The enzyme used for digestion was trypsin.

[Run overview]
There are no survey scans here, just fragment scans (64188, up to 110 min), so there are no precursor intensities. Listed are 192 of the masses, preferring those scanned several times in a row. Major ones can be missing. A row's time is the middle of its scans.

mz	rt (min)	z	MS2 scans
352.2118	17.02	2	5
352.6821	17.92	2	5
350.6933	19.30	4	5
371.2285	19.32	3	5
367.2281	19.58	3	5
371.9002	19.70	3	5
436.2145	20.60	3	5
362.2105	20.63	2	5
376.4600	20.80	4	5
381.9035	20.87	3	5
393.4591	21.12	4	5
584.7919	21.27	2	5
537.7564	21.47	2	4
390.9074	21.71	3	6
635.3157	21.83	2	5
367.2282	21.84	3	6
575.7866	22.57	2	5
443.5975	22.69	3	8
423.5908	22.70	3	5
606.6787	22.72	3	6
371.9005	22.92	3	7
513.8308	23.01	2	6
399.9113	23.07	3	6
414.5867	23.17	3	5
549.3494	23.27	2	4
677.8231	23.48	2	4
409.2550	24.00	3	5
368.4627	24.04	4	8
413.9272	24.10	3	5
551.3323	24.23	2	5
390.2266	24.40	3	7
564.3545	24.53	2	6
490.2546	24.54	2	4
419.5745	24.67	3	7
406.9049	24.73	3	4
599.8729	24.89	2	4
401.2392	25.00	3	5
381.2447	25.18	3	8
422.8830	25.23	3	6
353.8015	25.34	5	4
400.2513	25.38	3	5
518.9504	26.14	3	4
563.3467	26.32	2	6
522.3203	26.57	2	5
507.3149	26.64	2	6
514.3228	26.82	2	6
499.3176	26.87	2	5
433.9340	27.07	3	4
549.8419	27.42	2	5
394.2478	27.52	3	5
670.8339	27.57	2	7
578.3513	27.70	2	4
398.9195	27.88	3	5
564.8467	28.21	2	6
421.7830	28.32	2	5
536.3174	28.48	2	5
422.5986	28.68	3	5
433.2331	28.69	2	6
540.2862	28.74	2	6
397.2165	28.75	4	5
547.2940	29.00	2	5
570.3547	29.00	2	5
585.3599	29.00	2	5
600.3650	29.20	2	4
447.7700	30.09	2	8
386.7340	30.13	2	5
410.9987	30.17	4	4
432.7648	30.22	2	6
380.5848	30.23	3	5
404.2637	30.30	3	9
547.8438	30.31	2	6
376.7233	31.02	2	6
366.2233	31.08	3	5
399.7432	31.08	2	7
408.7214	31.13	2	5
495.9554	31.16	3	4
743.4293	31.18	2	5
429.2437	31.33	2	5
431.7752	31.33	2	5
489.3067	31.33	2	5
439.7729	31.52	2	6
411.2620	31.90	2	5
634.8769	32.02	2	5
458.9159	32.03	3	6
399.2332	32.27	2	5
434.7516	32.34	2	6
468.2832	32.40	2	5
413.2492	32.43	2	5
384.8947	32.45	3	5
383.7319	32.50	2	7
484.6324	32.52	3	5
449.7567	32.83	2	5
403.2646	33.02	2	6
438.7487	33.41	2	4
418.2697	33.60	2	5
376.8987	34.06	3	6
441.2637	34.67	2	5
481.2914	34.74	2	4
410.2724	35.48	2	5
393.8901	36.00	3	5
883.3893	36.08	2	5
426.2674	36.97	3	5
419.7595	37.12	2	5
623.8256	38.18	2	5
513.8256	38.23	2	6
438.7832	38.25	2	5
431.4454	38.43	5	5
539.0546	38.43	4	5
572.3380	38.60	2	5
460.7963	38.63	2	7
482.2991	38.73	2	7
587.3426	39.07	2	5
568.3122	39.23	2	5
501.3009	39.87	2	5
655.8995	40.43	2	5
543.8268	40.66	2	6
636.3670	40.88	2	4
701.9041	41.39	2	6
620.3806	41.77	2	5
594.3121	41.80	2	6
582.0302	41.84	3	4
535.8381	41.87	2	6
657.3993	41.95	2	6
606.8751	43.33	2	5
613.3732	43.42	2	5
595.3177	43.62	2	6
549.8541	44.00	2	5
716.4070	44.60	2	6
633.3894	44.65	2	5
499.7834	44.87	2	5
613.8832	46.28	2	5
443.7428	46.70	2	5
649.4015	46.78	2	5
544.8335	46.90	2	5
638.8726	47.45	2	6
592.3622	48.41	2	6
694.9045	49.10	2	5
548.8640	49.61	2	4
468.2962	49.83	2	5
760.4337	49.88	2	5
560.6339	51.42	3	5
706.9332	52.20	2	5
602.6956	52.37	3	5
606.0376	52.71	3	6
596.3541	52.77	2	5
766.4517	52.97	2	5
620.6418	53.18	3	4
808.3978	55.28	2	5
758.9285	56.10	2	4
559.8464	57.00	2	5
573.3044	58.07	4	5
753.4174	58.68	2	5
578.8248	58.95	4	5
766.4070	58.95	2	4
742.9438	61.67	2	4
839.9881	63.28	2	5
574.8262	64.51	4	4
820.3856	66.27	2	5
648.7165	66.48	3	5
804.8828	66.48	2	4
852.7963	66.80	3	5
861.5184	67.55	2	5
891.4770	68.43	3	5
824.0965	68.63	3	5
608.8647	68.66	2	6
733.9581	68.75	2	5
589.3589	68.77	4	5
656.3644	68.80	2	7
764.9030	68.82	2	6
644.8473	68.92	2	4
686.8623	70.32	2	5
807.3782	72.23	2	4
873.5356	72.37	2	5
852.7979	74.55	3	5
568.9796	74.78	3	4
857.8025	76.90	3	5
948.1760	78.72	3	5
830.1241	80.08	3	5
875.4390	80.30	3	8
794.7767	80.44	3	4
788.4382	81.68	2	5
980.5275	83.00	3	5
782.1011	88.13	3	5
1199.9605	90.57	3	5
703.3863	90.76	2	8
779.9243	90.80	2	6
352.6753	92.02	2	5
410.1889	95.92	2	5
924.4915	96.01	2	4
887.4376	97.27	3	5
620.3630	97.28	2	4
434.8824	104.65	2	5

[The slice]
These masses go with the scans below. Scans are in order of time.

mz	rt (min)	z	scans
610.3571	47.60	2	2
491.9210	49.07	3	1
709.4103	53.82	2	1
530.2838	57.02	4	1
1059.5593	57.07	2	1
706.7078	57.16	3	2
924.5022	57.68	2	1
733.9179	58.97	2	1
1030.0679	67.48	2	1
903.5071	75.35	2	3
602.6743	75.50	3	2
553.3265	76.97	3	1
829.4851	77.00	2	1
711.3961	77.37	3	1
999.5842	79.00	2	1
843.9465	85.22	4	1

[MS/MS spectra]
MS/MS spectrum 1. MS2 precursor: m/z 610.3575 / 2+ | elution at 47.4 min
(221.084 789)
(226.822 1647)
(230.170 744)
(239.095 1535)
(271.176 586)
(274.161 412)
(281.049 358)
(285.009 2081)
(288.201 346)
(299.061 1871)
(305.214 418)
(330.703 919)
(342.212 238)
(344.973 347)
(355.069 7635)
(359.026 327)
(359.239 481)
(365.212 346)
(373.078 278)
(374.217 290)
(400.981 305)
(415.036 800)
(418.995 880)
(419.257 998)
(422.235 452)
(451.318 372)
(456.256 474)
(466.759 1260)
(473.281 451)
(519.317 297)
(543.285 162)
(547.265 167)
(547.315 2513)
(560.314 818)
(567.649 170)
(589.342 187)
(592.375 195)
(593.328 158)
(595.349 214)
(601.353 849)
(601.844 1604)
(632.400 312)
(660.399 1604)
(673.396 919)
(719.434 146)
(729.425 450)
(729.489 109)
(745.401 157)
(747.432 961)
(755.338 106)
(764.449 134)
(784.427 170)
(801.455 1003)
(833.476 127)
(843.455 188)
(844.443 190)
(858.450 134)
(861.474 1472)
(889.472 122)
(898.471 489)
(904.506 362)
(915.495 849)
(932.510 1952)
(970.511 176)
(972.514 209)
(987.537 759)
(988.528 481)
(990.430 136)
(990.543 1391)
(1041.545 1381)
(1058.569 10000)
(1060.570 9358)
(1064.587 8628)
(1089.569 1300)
Candidates, best first:
1. [TMTpro]-NQLSNALR (0.99)
Peak assignments:
- y2-NH3, 271.176
- y2, 288.201
- tag ion, 305.214
- y3-NH3, 342.212
- y3, 359.239
- b1, 419.257
- y4-NH3, 456.256
- y4, 473.281
- a2, 519.317
- y5-NH3, 543.285
- b2, 547.315
- y5, 560.314
- prec-H2O²⁺, 601.353
- prec-NH3²⁺, 601.844
- a3, 632.400
- b3, 660.399
- y6, 673.396
- a4, 719.434
- b4-H2O, 729.425
- b4, 747.432
- y7-NH3, 784.427
- y7, 801.455
- a5, 833.476
- b5-H2O, 843.455
- b5-NH3, 844.443
- b5, 861.474
- b6, 932.510

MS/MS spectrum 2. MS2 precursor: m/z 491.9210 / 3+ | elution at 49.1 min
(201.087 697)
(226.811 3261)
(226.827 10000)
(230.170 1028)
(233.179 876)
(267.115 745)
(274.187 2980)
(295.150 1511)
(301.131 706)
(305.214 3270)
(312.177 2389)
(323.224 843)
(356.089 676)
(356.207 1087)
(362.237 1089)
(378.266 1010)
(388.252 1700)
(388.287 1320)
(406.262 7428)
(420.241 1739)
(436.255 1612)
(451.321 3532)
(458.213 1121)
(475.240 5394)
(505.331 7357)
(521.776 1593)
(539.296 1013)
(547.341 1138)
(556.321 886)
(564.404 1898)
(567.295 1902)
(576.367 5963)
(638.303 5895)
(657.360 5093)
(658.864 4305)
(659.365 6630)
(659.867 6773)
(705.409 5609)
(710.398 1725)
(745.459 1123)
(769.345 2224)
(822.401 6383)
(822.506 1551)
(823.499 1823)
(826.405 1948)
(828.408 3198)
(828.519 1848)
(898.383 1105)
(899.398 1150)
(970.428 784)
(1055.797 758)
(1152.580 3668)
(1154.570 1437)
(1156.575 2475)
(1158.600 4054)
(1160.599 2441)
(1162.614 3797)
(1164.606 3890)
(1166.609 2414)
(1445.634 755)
Candidates, best first:
1. [TMTpro]-TVAEMYYHR (0.99)
Peak assignments:
- y2-NH3, 295.150
- tag ion, 305.214
- y2, 312.177
- a1, 378.266
- b1, 406.262
- y3-NH3, 458.213
- y3, 475.240
- b2, 505.331
- b3, 576.367
- y4, 638.303
- b4, 705.409
- y5, 769.345
- y6, 898.383

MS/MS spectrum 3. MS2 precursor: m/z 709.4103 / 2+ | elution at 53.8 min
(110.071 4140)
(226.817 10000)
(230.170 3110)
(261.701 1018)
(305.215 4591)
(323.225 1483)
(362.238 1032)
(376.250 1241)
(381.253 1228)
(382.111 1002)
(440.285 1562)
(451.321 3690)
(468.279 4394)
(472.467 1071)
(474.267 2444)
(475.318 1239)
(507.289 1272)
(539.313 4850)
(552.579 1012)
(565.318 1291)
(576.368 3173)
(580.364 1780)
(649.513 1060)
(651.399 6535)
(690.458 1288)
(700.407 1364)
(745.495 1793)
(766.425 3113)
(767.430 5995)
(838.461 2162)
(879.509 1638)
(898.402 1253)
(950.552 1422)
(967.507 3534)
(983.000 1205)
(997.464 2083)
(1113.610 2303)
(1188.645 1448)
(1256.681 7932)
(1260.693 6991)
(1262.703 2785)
Candidates, best first:
1. [TMTpro]-YAIDAEK[TMTpro] (0.99)
Peak assignments:
- tag ion, 305.215
- a1, 440.285
- y1, 451.321
- b1, 468.279
- b2, 539.313
- y2, 580.364
- y3, 651.399
- prec-H2O²⁺, 700.407
- y4, 766.425
- b4, 767.430
- b5, 838.461
- y5, 879.509
- y6, 950.552
- b6, 967.507

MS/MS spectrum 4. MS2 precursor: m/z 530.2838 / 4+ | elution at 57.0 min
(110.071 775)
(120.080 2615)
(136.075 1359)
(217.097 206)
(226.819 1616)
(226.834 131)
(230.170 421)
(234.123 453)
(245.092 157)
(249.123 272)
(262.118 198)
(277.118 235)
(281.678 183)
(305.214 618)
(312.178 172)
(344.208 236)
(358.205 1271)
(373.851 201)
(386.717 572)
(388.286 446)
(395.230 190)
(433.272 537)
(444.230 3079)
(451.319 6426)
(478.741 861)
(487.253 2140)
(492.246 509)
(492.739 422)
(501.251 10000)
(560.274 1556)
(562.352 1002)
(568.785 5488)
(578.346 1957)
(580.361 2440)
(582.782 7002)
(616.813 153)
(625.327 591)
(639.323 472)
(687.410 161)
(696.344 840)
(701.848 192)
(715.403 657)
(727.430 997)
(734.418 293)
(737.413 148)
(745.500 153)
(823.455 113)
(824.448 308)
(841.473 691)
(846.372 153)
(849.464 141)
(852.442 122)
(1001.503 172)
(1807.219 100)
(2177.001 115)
Candidates, best first:
1. [TMTpro]-TTAHGDNYINFEK[TMTpro] (0.99)
Peak assignments:
- H immonium, 110.071
- F immonium, 120.080
- Y immonium, 136.075
- NF-CO internal, 234.123
- FE-CO internal, 249.123
- NF internal, 262.118
- FE internal, 277.118
- y2-H2O²⁺, 281.678
- tag ion, 305.214
- b4²⁺, 358.205
- b5²⁺, 386.717
- b6²⁺, 444.230
- y1, 451.319
- b7-H2O²⁺, 492.246
- b7-NH3²⁺, 492.739
- b7²⁺, 501.251
- y2-H2O, 562.352
- b3, 578.346
- y2, 580.361
- b8²⁺, 582.782
- b9²⁺, 639.323
- a4, 687.410
- b10²⁺, 696.344
- b4, 715.403
- y3, 727.430
- y4-H2O, 823.455
- y4-NH3, 824.448
- y4, 841.473
- b7, 1001.503

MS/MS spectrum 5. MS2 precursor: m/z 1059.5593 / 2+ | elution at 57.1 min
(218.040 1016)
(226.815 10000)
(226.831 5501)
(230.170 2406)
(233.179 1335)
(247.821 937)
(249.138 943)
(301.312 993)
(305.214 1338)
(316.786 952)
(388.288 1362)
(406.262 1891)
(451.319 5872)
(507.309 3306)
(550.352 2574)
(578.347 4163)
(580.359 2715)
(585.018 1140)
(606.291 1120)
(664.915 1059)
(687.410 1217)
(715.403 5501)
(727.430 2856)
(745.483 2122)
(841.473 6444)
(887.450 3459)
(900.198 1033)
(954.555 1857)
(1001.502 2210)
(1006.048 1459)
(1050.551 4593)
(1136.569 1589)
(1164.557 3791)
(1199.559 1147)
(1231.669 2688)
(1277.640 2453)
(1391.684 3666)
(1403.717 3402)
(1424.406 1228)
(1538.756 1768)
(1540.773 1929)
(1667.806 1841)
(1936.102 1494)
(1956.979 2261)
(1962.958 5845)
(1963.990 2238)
The same neutral mass as scan 4, in a different charge state and at about the same time. The peaks in common include scan 4's b3, b4, b7, y1, y2, y3 and y4.
Candidates, best first:
1. [TMTpro]-TTAHGDNYINFEK[TMTpro] (0.99)
Peak assignments:
- tag ion, 305.214
- b1, 406.262
- y1, 451.319
- b2, 507.309
- a3, 550.352
- b3, 578.347
- y2, 580.359
- a4, 687.410
- b4, 715.403
- y3, 727.430
- y4, 841.473
- b6, 887.450
- y5, 954.555
- b7, 1001.502
- prec-H2O²⁺, 1050.551
- a8, 1136.569
- b8, 1164.557
- y7, 1231.669
- b9, 1277.640
- b10, 1391.684
- y9, 1403.717
- b11, 1538.756
- y10, 1540.773
- b12, 1667.806

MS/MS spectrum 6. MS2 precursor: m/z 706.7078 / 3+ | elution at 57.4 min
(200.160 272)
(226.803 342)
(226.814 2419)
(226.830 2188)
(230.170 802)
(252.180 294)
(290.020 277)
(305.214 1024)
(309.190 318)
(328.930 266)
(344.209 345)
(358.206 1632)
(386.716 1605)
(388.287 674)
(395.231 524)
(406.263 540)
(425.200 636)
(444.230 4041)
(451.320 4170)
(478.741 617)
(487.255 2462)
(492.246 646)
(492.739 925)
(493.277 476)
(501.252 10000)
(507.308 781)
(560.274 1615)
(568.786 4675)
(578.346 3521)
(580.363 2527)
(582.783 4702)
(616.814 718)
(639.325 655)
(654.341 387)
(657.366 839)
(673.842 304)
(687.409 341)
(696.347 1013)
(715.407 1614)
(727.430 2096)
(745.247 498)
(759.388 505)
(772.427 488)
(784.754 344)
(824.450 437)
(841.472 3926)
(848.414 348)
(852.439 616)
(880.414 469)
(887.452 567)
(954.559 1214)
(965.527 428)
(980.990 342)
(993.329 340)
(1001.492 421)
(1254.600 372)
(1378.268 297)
Same neutral mass as scan 5, in a different charge state and at about the same time. Recurring here: scan 5's b4, b6, b7, y1, y2, y3, y4 and y5.
Candidates, best first:
1. [TMTpro]-TTAHGDNYINFEK[TMTpro] (0.99)
Peak assignments:
- tag ion, 305.214
- b4²⁺, 358.206
- b5²⁺, 386.716
- b1, 406.263
- b6²⁺, 444.230
- y1, 451.320
- b7-H2O²⁺, 492.246
- b7-NH3²⁺, 492.739
- b7²⁺, 501.252
- b2, 507.308
- b3, 578.346
- y2, 580.363
- b8²⁺, 582.783
- b9²⁺, 639.325
- y8²⁺, 673.842
- a4, 687.409
- b10²⁺, 696.347
- b4, 715.407
- y3, 727.430
- b5, 772.427
- y4-NH3, 824.450
- y4, 841.472
- y12-NH3²⁺, 848.414
- b6, 887.452
- y5, 954.559
- b7, 1001.492

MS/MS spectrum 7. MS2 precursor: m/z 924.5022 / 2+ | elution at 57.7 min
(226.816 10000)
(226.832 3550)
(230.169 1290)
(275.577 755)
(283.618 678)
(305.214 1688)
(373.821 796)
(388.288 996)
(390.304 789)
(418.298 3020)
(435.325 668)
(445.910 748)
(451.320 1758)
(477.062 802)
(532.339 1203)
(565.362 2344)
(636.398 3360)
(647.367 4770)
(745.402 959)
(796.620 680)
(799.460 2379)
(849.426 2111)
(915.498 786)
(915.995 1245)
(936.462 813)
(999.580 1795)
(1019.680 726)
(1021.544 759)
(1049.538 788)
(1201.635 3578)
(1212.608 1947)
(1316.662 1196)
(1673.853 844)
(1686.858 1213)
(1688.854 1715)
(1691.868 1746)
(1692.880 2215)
Candidates, best first:
1. [TMTpro]-INN[Deamidated]SDSLYANK[TMTpro] (0.99)
Peak assignments:
- tag ion, 305.214
- a1, 390.304
- b1, 418.298
- y1, 451.320
- b2, 532.339
- y2, 565.362
- y3, 636.398
- b3, 647.367
- y4, 799.460
- b5, 849.426
- prec-H2O²⁺, 915.498
- prec-NH3²⁺, 915.995
- b6, 936.462
- y6, 999.580
- a7, 1021.544
- b7, 1049.538
- y8, 1201.635
- b8, 1212.608
- y9, 1316.662

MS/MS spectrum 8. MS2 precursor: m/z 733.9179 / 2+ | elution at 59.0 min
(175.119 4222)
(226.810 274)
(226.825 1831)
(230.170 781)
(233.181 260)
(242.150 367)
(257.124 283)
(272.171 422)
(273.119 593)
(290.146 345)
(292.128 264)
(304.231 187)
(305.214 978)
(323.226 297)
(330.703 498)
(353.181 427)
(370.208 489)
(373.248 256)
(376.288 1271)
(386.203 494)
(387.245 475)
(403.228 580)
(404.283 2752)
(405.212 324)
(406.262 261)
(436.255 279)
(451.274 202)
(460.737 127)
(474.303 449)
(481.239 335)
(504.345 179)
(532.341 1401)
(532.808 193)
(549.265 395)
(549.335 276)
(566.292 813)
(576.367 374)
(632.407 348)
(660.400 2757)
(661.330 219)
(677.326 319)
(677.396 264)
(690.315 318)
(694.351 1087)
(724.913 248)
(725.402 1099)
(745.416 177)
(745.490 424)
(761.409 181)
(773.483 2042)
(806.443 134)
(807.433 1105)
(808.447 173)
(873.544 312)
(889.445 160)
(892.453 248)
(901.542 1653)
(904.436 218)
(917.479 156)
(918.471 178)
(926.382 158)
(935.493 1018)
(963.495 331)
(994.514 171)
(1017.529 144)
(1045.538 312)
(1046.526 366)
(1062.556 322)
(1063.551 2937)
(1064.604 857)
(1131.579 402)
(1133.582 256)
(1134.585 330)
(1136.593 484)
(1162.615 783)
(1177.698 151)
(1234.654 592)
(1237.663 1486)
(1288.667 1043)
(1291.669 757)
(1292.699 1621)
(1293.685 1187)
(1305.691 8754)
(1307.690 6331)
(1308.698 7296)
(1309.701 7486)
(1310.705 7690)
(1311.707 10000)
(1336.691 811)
Candidates, best first:
1. [TMTpro]-VQQIQYLDR (0.99)
Peak assignments:
- y1, 175.119
- y2-NH3, 273.119
- y2, 290.146
- tag ion, 305.214
- QQI internal, 370.208
- a1, 376.288
- y3-NH3, 386.203
- y3, 403.228
- b1, 404.283
- IQY internal, 405.212
- a2, 504.345
- b2, 532.341
- y4-NH3, 549.265
- y4, 566.292
- a3, 632.407
- b3, 660.400
- y5-NH3, 677.326
- y5, 694.351
- prec-H2O²⁺, 724.913
- prec-NH3²⁺, 725.402
- a4, 745.490
- b4, 773.483
- y6, 807.433
- a5, 873.544
- b5, 901.542
- y7-H2O, 917.479
- y7-NH3, 918.471
- y7, 935.493
- y8-H2O, 1045.538
- y8-NH3, 1046.526
- y8, 1063.551
- b6, 1064.604
- b7, 1177.698

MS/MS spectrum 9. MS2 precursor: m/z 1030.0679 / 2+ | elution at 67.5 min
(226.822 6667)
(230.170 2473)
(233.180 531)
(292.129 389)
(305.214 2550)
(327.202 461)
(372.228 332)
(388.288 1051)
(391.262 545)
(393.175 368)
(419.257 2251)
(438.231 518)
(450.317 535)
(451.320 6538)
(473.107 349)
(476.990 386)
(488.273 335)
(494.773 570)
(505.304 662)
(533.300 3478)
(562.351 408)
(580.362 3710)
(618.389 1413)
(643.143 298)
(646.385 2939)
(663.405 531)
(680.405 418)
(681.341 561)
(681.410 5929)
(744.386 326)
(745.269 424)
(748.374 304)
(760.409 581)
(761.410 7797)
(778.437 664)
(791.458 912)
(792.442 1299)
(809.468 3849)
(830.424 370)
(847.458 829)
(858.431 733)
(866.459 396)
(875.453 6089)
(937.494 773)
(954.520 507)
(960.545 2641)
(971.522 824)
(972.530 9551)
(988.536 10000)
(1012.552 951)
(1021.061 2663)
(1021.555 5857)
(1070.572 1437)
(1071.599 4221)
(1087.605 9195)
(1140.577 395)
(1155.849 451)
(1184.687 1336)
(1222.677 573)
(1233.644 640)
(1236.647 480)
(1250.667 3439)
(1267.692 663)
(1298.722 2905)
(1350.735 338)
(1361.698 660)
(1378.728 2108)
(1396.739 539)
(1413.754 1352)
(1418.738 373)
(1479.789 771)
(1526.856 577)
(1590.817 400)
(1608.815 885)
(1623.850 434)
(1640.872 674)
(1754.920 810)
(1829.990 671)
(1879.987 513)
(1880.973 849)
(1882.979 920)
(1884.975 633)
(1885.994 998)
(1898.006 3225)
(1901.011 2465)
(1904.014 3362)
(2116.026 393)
Candidates, best first:
1. [TMTpro]-NNLDNLVYQTEK[TMTpro] (0.99)
Peak assignments:
- YQ internal, 292.129
- tag ion, 305.214
- NLV internal, 327.202
- a1, 391.262
- YQT internal, 393.175
- b1, 419.257
- y1, 451.320
- a2, 505.304
- b2, 533.300
- y2-H2O, 562.351
- y2, 580.362
- a3, 618.389
- b3, 646.385
- y3-H2O, 663.405
- y3, 681.410
- b4-NH3, 744.386
- b4, 761.410
- y4-H2O, 791.458
- y4-NH3, 792.442
- y4, 809.468
- a5, 847.458
- b5-NH3, 858.431
- b5, 875.453
- y5-H2O, 954.520
- a6, 960.545
- y5, 972.530
- b6, 988.536
- prec-H2O²⁺, 1021.061
- prec-NH3²⁺, 1021.555
- b7-NH3, 1070.572
- y6, 1071.599
- b7, 1087.605
- y7, 1184.687
- a8, 1222.677
- b8-NH3, 1233.644
- b8, 1250.667
- y8, 1298.722
- a9, 1350.735
- b9-NH3, 1361.698
- b9, 1378.728
- y9, 1413.754
- b11-H2O, 1590.817
- b11, 1608.815
- y11-NH3, 1623.850
- y11, 1640.872

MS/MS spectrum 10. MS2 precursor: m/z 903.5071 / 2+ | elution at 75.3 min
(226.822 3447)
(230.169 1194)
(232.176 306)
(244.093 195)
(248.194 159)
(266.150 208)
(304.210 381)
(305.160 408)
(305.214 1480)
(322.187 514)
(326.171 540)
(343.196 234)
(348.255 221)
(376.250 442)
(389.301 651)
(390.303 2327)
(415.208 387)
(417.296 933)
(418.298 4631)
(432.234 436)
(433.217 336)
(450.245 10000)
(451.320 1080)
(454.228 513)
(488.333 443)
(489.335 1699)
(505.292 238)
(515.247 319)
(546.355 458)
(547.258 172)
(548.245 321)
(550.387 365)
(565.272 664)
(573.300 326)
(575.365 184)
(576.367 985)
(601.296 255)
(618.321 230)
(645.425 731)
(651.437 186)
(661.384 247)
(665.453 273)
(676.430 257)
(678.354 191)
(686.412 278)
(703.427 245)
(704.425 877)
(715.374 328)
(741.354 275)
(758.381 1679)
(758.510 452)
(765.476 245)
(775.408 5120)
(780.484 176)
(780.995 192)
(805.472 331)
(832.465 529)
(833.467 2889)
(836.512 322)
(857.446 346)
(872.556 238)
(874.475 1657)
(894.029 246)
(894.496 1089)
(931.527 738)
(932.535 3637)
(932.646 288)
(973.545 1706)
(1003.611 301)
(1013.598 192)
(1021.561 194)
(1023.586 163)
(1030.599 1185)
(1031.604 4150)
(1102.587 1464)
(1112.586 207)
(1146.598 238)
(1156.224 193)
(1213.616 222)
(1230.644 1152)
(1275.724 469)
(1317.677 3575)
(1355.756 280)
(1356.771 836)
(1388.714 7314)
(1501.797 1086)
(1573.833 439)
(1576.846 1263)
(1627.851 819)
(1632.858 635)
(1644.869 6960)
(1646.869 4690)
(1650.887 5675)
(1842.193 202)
Candidates, best first:
1. [TMTpro]-IASQEVVPLDQFR (0.99)
Peak assignments:
- DQ internal, 244.093
- y2-NH3, 305.160
- tag ion, 305.214
- y2, 322.187
- PLD internal, 326.171
- a1, 390.303
- b1, 418.298
- y3-H2O, 432.234
- y3-NH3, 433.217
- y3, 450.245
- PLDQ internal, 454.228
- b2, 489.335
- y4-H2O, 547.258
- y4-NH3, 548.245
- y4, 565.272
- b3, 576.367
- PLDQF internal, 601.296
- a4, 676.430
- y5, 678.354
- b4-H2O, 686.412
- b4, 704.425
- y6-NH3, 758.381
- y6, 775.408
- a5, 805.472
- b5, 833.467
- y7-NH3, 857.446
- y7, 874.475
- prec-H2O²⁺, 894.496
- b6, 932.535
- y8, 973.545
- a7, 1003.611
- b7-H2O, 1013.598
- b7, 1031.604
- y9, 1102.587
- y10-NH3, 1213.616
- y10, 1230.644
- y11, 1317.677
- b10, 1356.771
- y12, 1388.714

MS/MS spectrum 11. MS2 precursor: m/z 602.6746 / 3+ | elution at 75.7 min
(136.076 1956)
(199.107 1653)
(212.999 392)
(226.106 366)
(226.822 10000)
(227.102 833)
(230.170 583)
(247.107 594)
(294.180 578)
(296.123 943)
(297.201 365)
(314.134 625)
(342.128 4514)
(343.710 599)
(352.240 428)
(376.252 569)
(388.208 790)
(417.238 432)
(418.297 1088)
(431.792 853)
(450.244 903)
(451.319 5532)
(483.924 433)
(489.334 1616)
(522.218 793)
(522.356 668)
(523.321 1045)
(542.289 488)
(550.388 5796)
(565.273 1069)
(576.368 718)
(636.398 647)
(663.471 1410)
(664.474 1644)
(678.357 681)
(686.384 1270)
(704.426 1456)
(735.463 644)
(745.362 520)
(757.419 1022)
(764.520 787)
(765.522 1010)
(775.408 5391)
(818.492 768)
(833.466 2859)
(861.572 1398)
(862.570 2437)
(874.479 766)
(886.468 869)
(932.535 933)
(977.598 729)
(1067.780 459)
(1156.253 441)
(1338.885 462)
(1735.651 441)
The same neutral mass as scan 10, in a different charge state and at about the same time. The peaks in common include scan 10's b4, b5, b6, y3, y4, y5, y6 and y7.
Candidates, best first:
1. [TMTpro]-IASQEVVPLDQFR (0.99)
Peak assignments:
- y6²⁺, 388.208
- b1, 418.297
- y3, 450.244
- b2, 489.334
- y4, 565.273
- b3, 576.368
- y5, 678.357
- b4, 704.426
- y6, 775.408
- b5, 833.466
- y7, 874.479
- b6, 932.535

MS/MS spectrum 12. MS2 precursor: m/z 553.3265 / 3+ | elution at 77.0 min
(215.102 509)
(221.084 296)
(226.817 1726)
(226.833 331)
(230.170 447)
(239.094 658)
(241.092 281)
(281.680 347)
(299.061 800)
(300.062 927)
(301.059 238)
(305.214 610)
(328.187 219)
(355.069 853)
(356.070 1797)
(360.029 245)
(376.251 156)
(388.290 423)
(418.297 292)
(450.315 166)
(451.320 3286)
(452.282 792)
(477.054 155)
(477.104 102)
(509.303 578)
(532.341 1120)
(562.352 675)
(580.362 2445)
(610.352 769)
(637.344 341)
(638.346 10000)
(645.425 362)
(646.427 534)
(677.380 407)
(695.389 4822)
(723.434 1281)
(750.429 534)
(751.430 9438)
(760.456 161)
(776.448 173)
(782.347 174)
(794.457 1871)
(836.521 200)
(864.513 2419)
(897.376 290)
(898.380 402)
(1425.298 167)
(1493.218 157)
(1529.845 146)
Candidates, best first:
1. [TMTpro]-FGEIIVDEK[TMTpro] (0.99)
Peak assignments:
- VD internal, 215.102
- y2-H2O²⁺, 281.680
- tag ion, 305.214
- IVD internal, 328.187
- y1, 451.320
- b1, 452.282
- b2, 509.303
- y2-H2O, 562.352
- y2, 580.362
- a3, 610.352
- b3, 638.346
- y3-H2O, 677.380
- y3, 695.389
- a4, 723.434
- b4, 751.430
- y4-H2O, 776.448
- y4, 794.457
- a5, 836.521
- b5, 864.513

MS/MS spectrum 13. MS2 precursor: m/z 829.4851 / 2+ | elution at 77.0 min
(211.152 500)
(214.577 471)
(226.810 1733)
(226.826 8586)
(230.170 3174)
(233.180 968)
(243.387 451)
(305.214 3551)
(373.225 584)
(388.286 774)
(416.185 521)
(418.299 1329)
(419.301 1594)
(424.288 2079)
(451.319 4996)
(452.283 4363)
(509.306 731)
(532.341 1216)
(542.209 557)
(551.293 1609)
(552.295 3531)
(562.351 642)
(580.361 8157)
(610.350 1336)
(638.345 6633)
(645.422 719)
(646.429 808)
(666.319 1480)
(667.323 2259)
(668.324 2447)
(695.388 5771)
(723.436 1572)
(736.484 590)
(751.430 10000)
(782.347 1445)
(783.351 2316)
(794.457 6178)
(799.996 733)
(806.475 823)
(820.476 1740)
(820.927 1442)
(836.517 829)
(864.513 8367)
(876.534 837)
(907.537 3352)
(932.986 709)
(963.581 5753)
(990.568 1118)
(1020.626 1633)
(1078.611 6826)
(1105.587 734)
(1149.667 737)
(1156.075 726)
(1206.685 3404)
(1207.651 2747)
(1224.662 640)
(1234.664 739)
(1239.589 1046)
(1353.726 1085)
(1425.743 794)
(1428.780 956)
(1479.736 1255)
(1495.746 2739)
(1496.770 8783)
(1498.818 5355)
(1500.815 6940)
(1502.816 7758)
The same neutral mass as scan 12, in a different charge state and at about the same time. The peaks in common include that scan's b2, b3, b4, b5, y1, y2, y3 and y4.
Candidates, best first:
1. [TMTpro]-FGEIIVDEK[TMTpro] (0.99)
Peak assignments:
- tag ion, 305.214
- a1, 424.288
- y1, 451.319
- b1, 452.283
- b2, 509.306
- y2-H2O, 562.351
- y2, 580.361
- a3, 610.350
- b3, 638.345
- y3, 695.388
- a4, 723.436
- b4, 751.430
- y4, 794.457
- prec-H2O²⁺, 820.476
- a5, 836.517
- b5, 864.513
- y5, 907.537
- b6, 963.581
- y6, 1020.626
- b7, 1078.611
- y7, 1149.667
- y8, 1206.685
- b8, 1207.651

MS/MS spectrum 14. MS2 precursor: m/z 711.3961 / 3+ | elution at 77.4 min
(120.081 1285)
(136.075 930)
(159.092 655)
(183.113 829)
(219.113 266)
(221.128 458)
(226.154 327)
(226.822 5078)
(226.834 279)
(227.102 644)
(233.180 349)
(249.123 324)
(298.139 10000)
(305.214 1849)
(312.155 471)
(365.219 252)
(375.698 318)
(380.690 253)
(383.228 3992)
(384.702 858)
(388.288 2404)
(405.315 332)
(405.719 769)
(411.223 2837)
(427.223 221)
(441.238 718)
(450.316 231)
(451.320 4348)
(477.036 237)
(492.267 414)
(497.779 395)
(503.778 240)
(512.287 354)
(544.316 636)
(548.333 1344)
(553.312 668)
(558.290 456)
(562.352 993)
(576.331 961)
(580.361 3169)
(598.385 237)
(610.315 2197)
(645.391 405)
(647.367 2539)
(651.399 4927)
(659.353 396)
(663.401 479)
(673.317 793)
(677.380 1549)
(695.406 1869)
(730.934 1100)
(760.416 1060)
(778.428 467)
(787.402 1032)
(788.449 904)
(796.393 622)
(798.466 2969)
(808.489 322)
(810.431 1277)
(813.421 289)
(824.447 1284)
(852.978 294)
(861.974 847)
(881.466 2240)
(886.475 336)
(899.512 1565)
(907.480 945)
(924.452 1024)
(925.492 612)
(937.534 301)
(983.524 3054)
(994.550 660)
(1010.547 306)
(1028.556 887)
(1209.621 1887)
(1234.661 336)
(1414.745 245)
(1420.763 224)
Candidates, best first:
1. [TMTpro]-GERYAIQRFYQALGR (0.40)
2. anything else (0.60)
Peak assignments:
- F immonium, 120.081
- Y immonium, 136.075
- b4²⁺, 405.719
- b5²⁺, 441.238
- b6²⁺, 497.779
- y5, 544.316
- b3, 647.367
- b4, 810.431
- b5, 881.466
- b6, 994.550
- y8, 1010.547
- y10-NH3, 1234.661

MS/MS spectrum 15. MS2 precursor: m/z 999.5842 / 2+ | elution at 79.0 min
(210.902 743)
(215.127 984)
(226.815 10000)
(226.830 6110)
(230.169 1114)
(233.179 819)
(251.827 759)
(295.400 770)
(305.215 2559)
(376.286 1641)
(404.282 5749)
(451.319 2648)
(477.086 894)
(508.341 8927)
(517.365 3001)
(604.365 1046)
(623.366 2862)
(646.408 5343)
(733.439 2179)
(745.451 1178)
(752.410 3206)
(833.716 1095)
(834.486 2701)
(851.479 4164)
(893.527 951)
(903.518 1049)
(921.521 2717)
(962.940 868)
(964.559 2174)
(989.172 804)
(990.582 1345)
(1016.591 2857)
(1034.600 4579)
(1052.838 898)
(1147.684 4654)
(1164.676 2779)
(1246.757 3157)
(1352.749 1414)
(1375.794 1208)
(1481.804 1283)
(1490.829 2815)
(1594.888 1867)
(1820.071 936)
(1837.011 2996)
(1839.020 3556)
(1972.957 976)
Candidates, best first:
1. [TMTpro]-VLESTSLIVEDGK[TMTpro] (0.99)
Peak assignments:
- tag ion, 305.215
- a1, 376.286
- b1, 404.282
- y1, 451.319
- y2, 508.341
- b2, 517.365
- y3, 623.366
- b3, 646.408
- b4, 733.439
- y4, 752.410
- b5, 834.486
- y5, 851.479
- a6, 893.527
- b6-H2O, 903.518
- b6, 921.521
- y6, 964.559
- prec-H2O²⁺, 990.582
- b7-H2O, 1016.591
- b7, 1034.600
- b8, 1147.684
- y8, 1164.676
- b9, 1246.757
- y10, 1352.749
- b10, 1375.794
- y11, 1481.804
- b11, 1490.829
- y12, 1594.888

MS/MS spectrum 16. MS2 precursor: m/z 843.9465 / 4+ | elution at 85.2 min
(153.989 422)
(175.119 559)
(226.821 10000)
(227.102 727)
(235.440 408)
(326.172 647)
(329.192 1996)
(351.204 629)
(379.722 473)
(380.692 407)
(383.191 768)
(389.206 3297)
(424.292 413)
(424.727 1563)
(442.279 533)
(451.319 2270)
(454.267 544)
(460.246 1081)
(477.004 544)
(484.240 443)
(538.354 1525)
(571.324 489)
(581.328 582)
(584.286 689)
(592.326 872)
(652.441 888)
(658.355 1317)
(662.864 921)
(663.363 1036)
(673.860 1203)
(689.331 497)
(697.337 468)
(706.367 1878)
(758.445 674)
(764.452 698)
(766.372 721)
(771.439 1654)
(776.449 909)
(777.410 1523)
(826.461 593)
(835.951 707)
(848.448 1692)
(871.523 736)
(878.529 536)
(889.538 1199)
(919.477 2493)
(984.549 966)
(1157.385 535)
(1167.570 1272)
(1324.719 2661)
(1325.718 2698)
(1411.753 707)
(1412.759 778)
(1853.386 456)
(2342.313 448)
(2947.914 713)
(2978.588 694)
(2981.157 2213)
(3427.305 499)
Candidates, best first:
1. [TMTpro]-SAENAAAM[Oxidation]TPEVGVVTLSPGSVNVLSELPGR (0.99)
Peak assignments:
- y1, 175.119
- PEV internal, 326.172
- y3, 329.192
- PEVG internal, 383.191
- y4, 442.279
- y5, 571.324
- PEVGVV internal, 581.328
- b3, 592.326
- y6, 658.355
- y13²⁺, 662.864
- y13²⁺ iso1, 663.363
- b4-NH3, 689.331
- b4, 706.367
- y7, 771.439
- b5, 777.410
- b6, 848.448
- b7, 919.477
- y9, 984.549
- b9, 1167.570
- y13, 1324.719
- y13 iso1, 1325.718
- y14, 1411.753
- y14 iso1, 1412.759

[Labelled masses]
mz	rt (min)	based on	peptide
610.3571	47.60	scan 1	[TMTpro]-NQLSNALR
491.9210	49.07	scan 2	[TMTpro]-TVAEMYYHR
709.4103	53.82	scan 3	[TMTpro]-YAIDAEK[TMTpro]
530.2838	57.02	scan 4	[TMTpro]-TTAHGDNYINFEK[TMTpro]
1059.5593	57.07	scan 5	[TMTpro]-TTAHGDNYINFEK[TMTpro]
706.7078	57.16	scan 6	[TMTpro]-TTAHGDNYINFEK[TMTpro]
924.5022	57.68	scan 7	[TMTpro]-INN[Deamidated]SDSLYANK[TMTpro]
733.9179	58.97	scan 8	[TMTpro]-VQQIQYLDR
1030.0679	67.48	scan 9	[TMTpro]-NNLDNLVYQTEK[TMTpro]
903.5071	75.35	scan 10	[TMTpro]-IASQEVVPLDQFR
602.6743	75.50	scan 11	[TMTpro]-IASQEVVPLDQFR
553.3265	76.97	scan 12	[TMTpro]-FGEIIVDEK[TMTpro]
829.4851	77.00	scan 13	[TMTpro]-FGEIIVDEK[TMTpro]
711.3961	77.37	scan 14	[TMTpro]-GERYAIQRFYQALGR (only a guess)
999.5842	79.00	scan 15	[TMTpro]-VLESTSLIVEDGK[TMTpro]
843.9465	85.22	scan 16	[TMTpro]-SAENAAAM[Oxidation]TPEVGVVTLSPGSVNVLSELPGR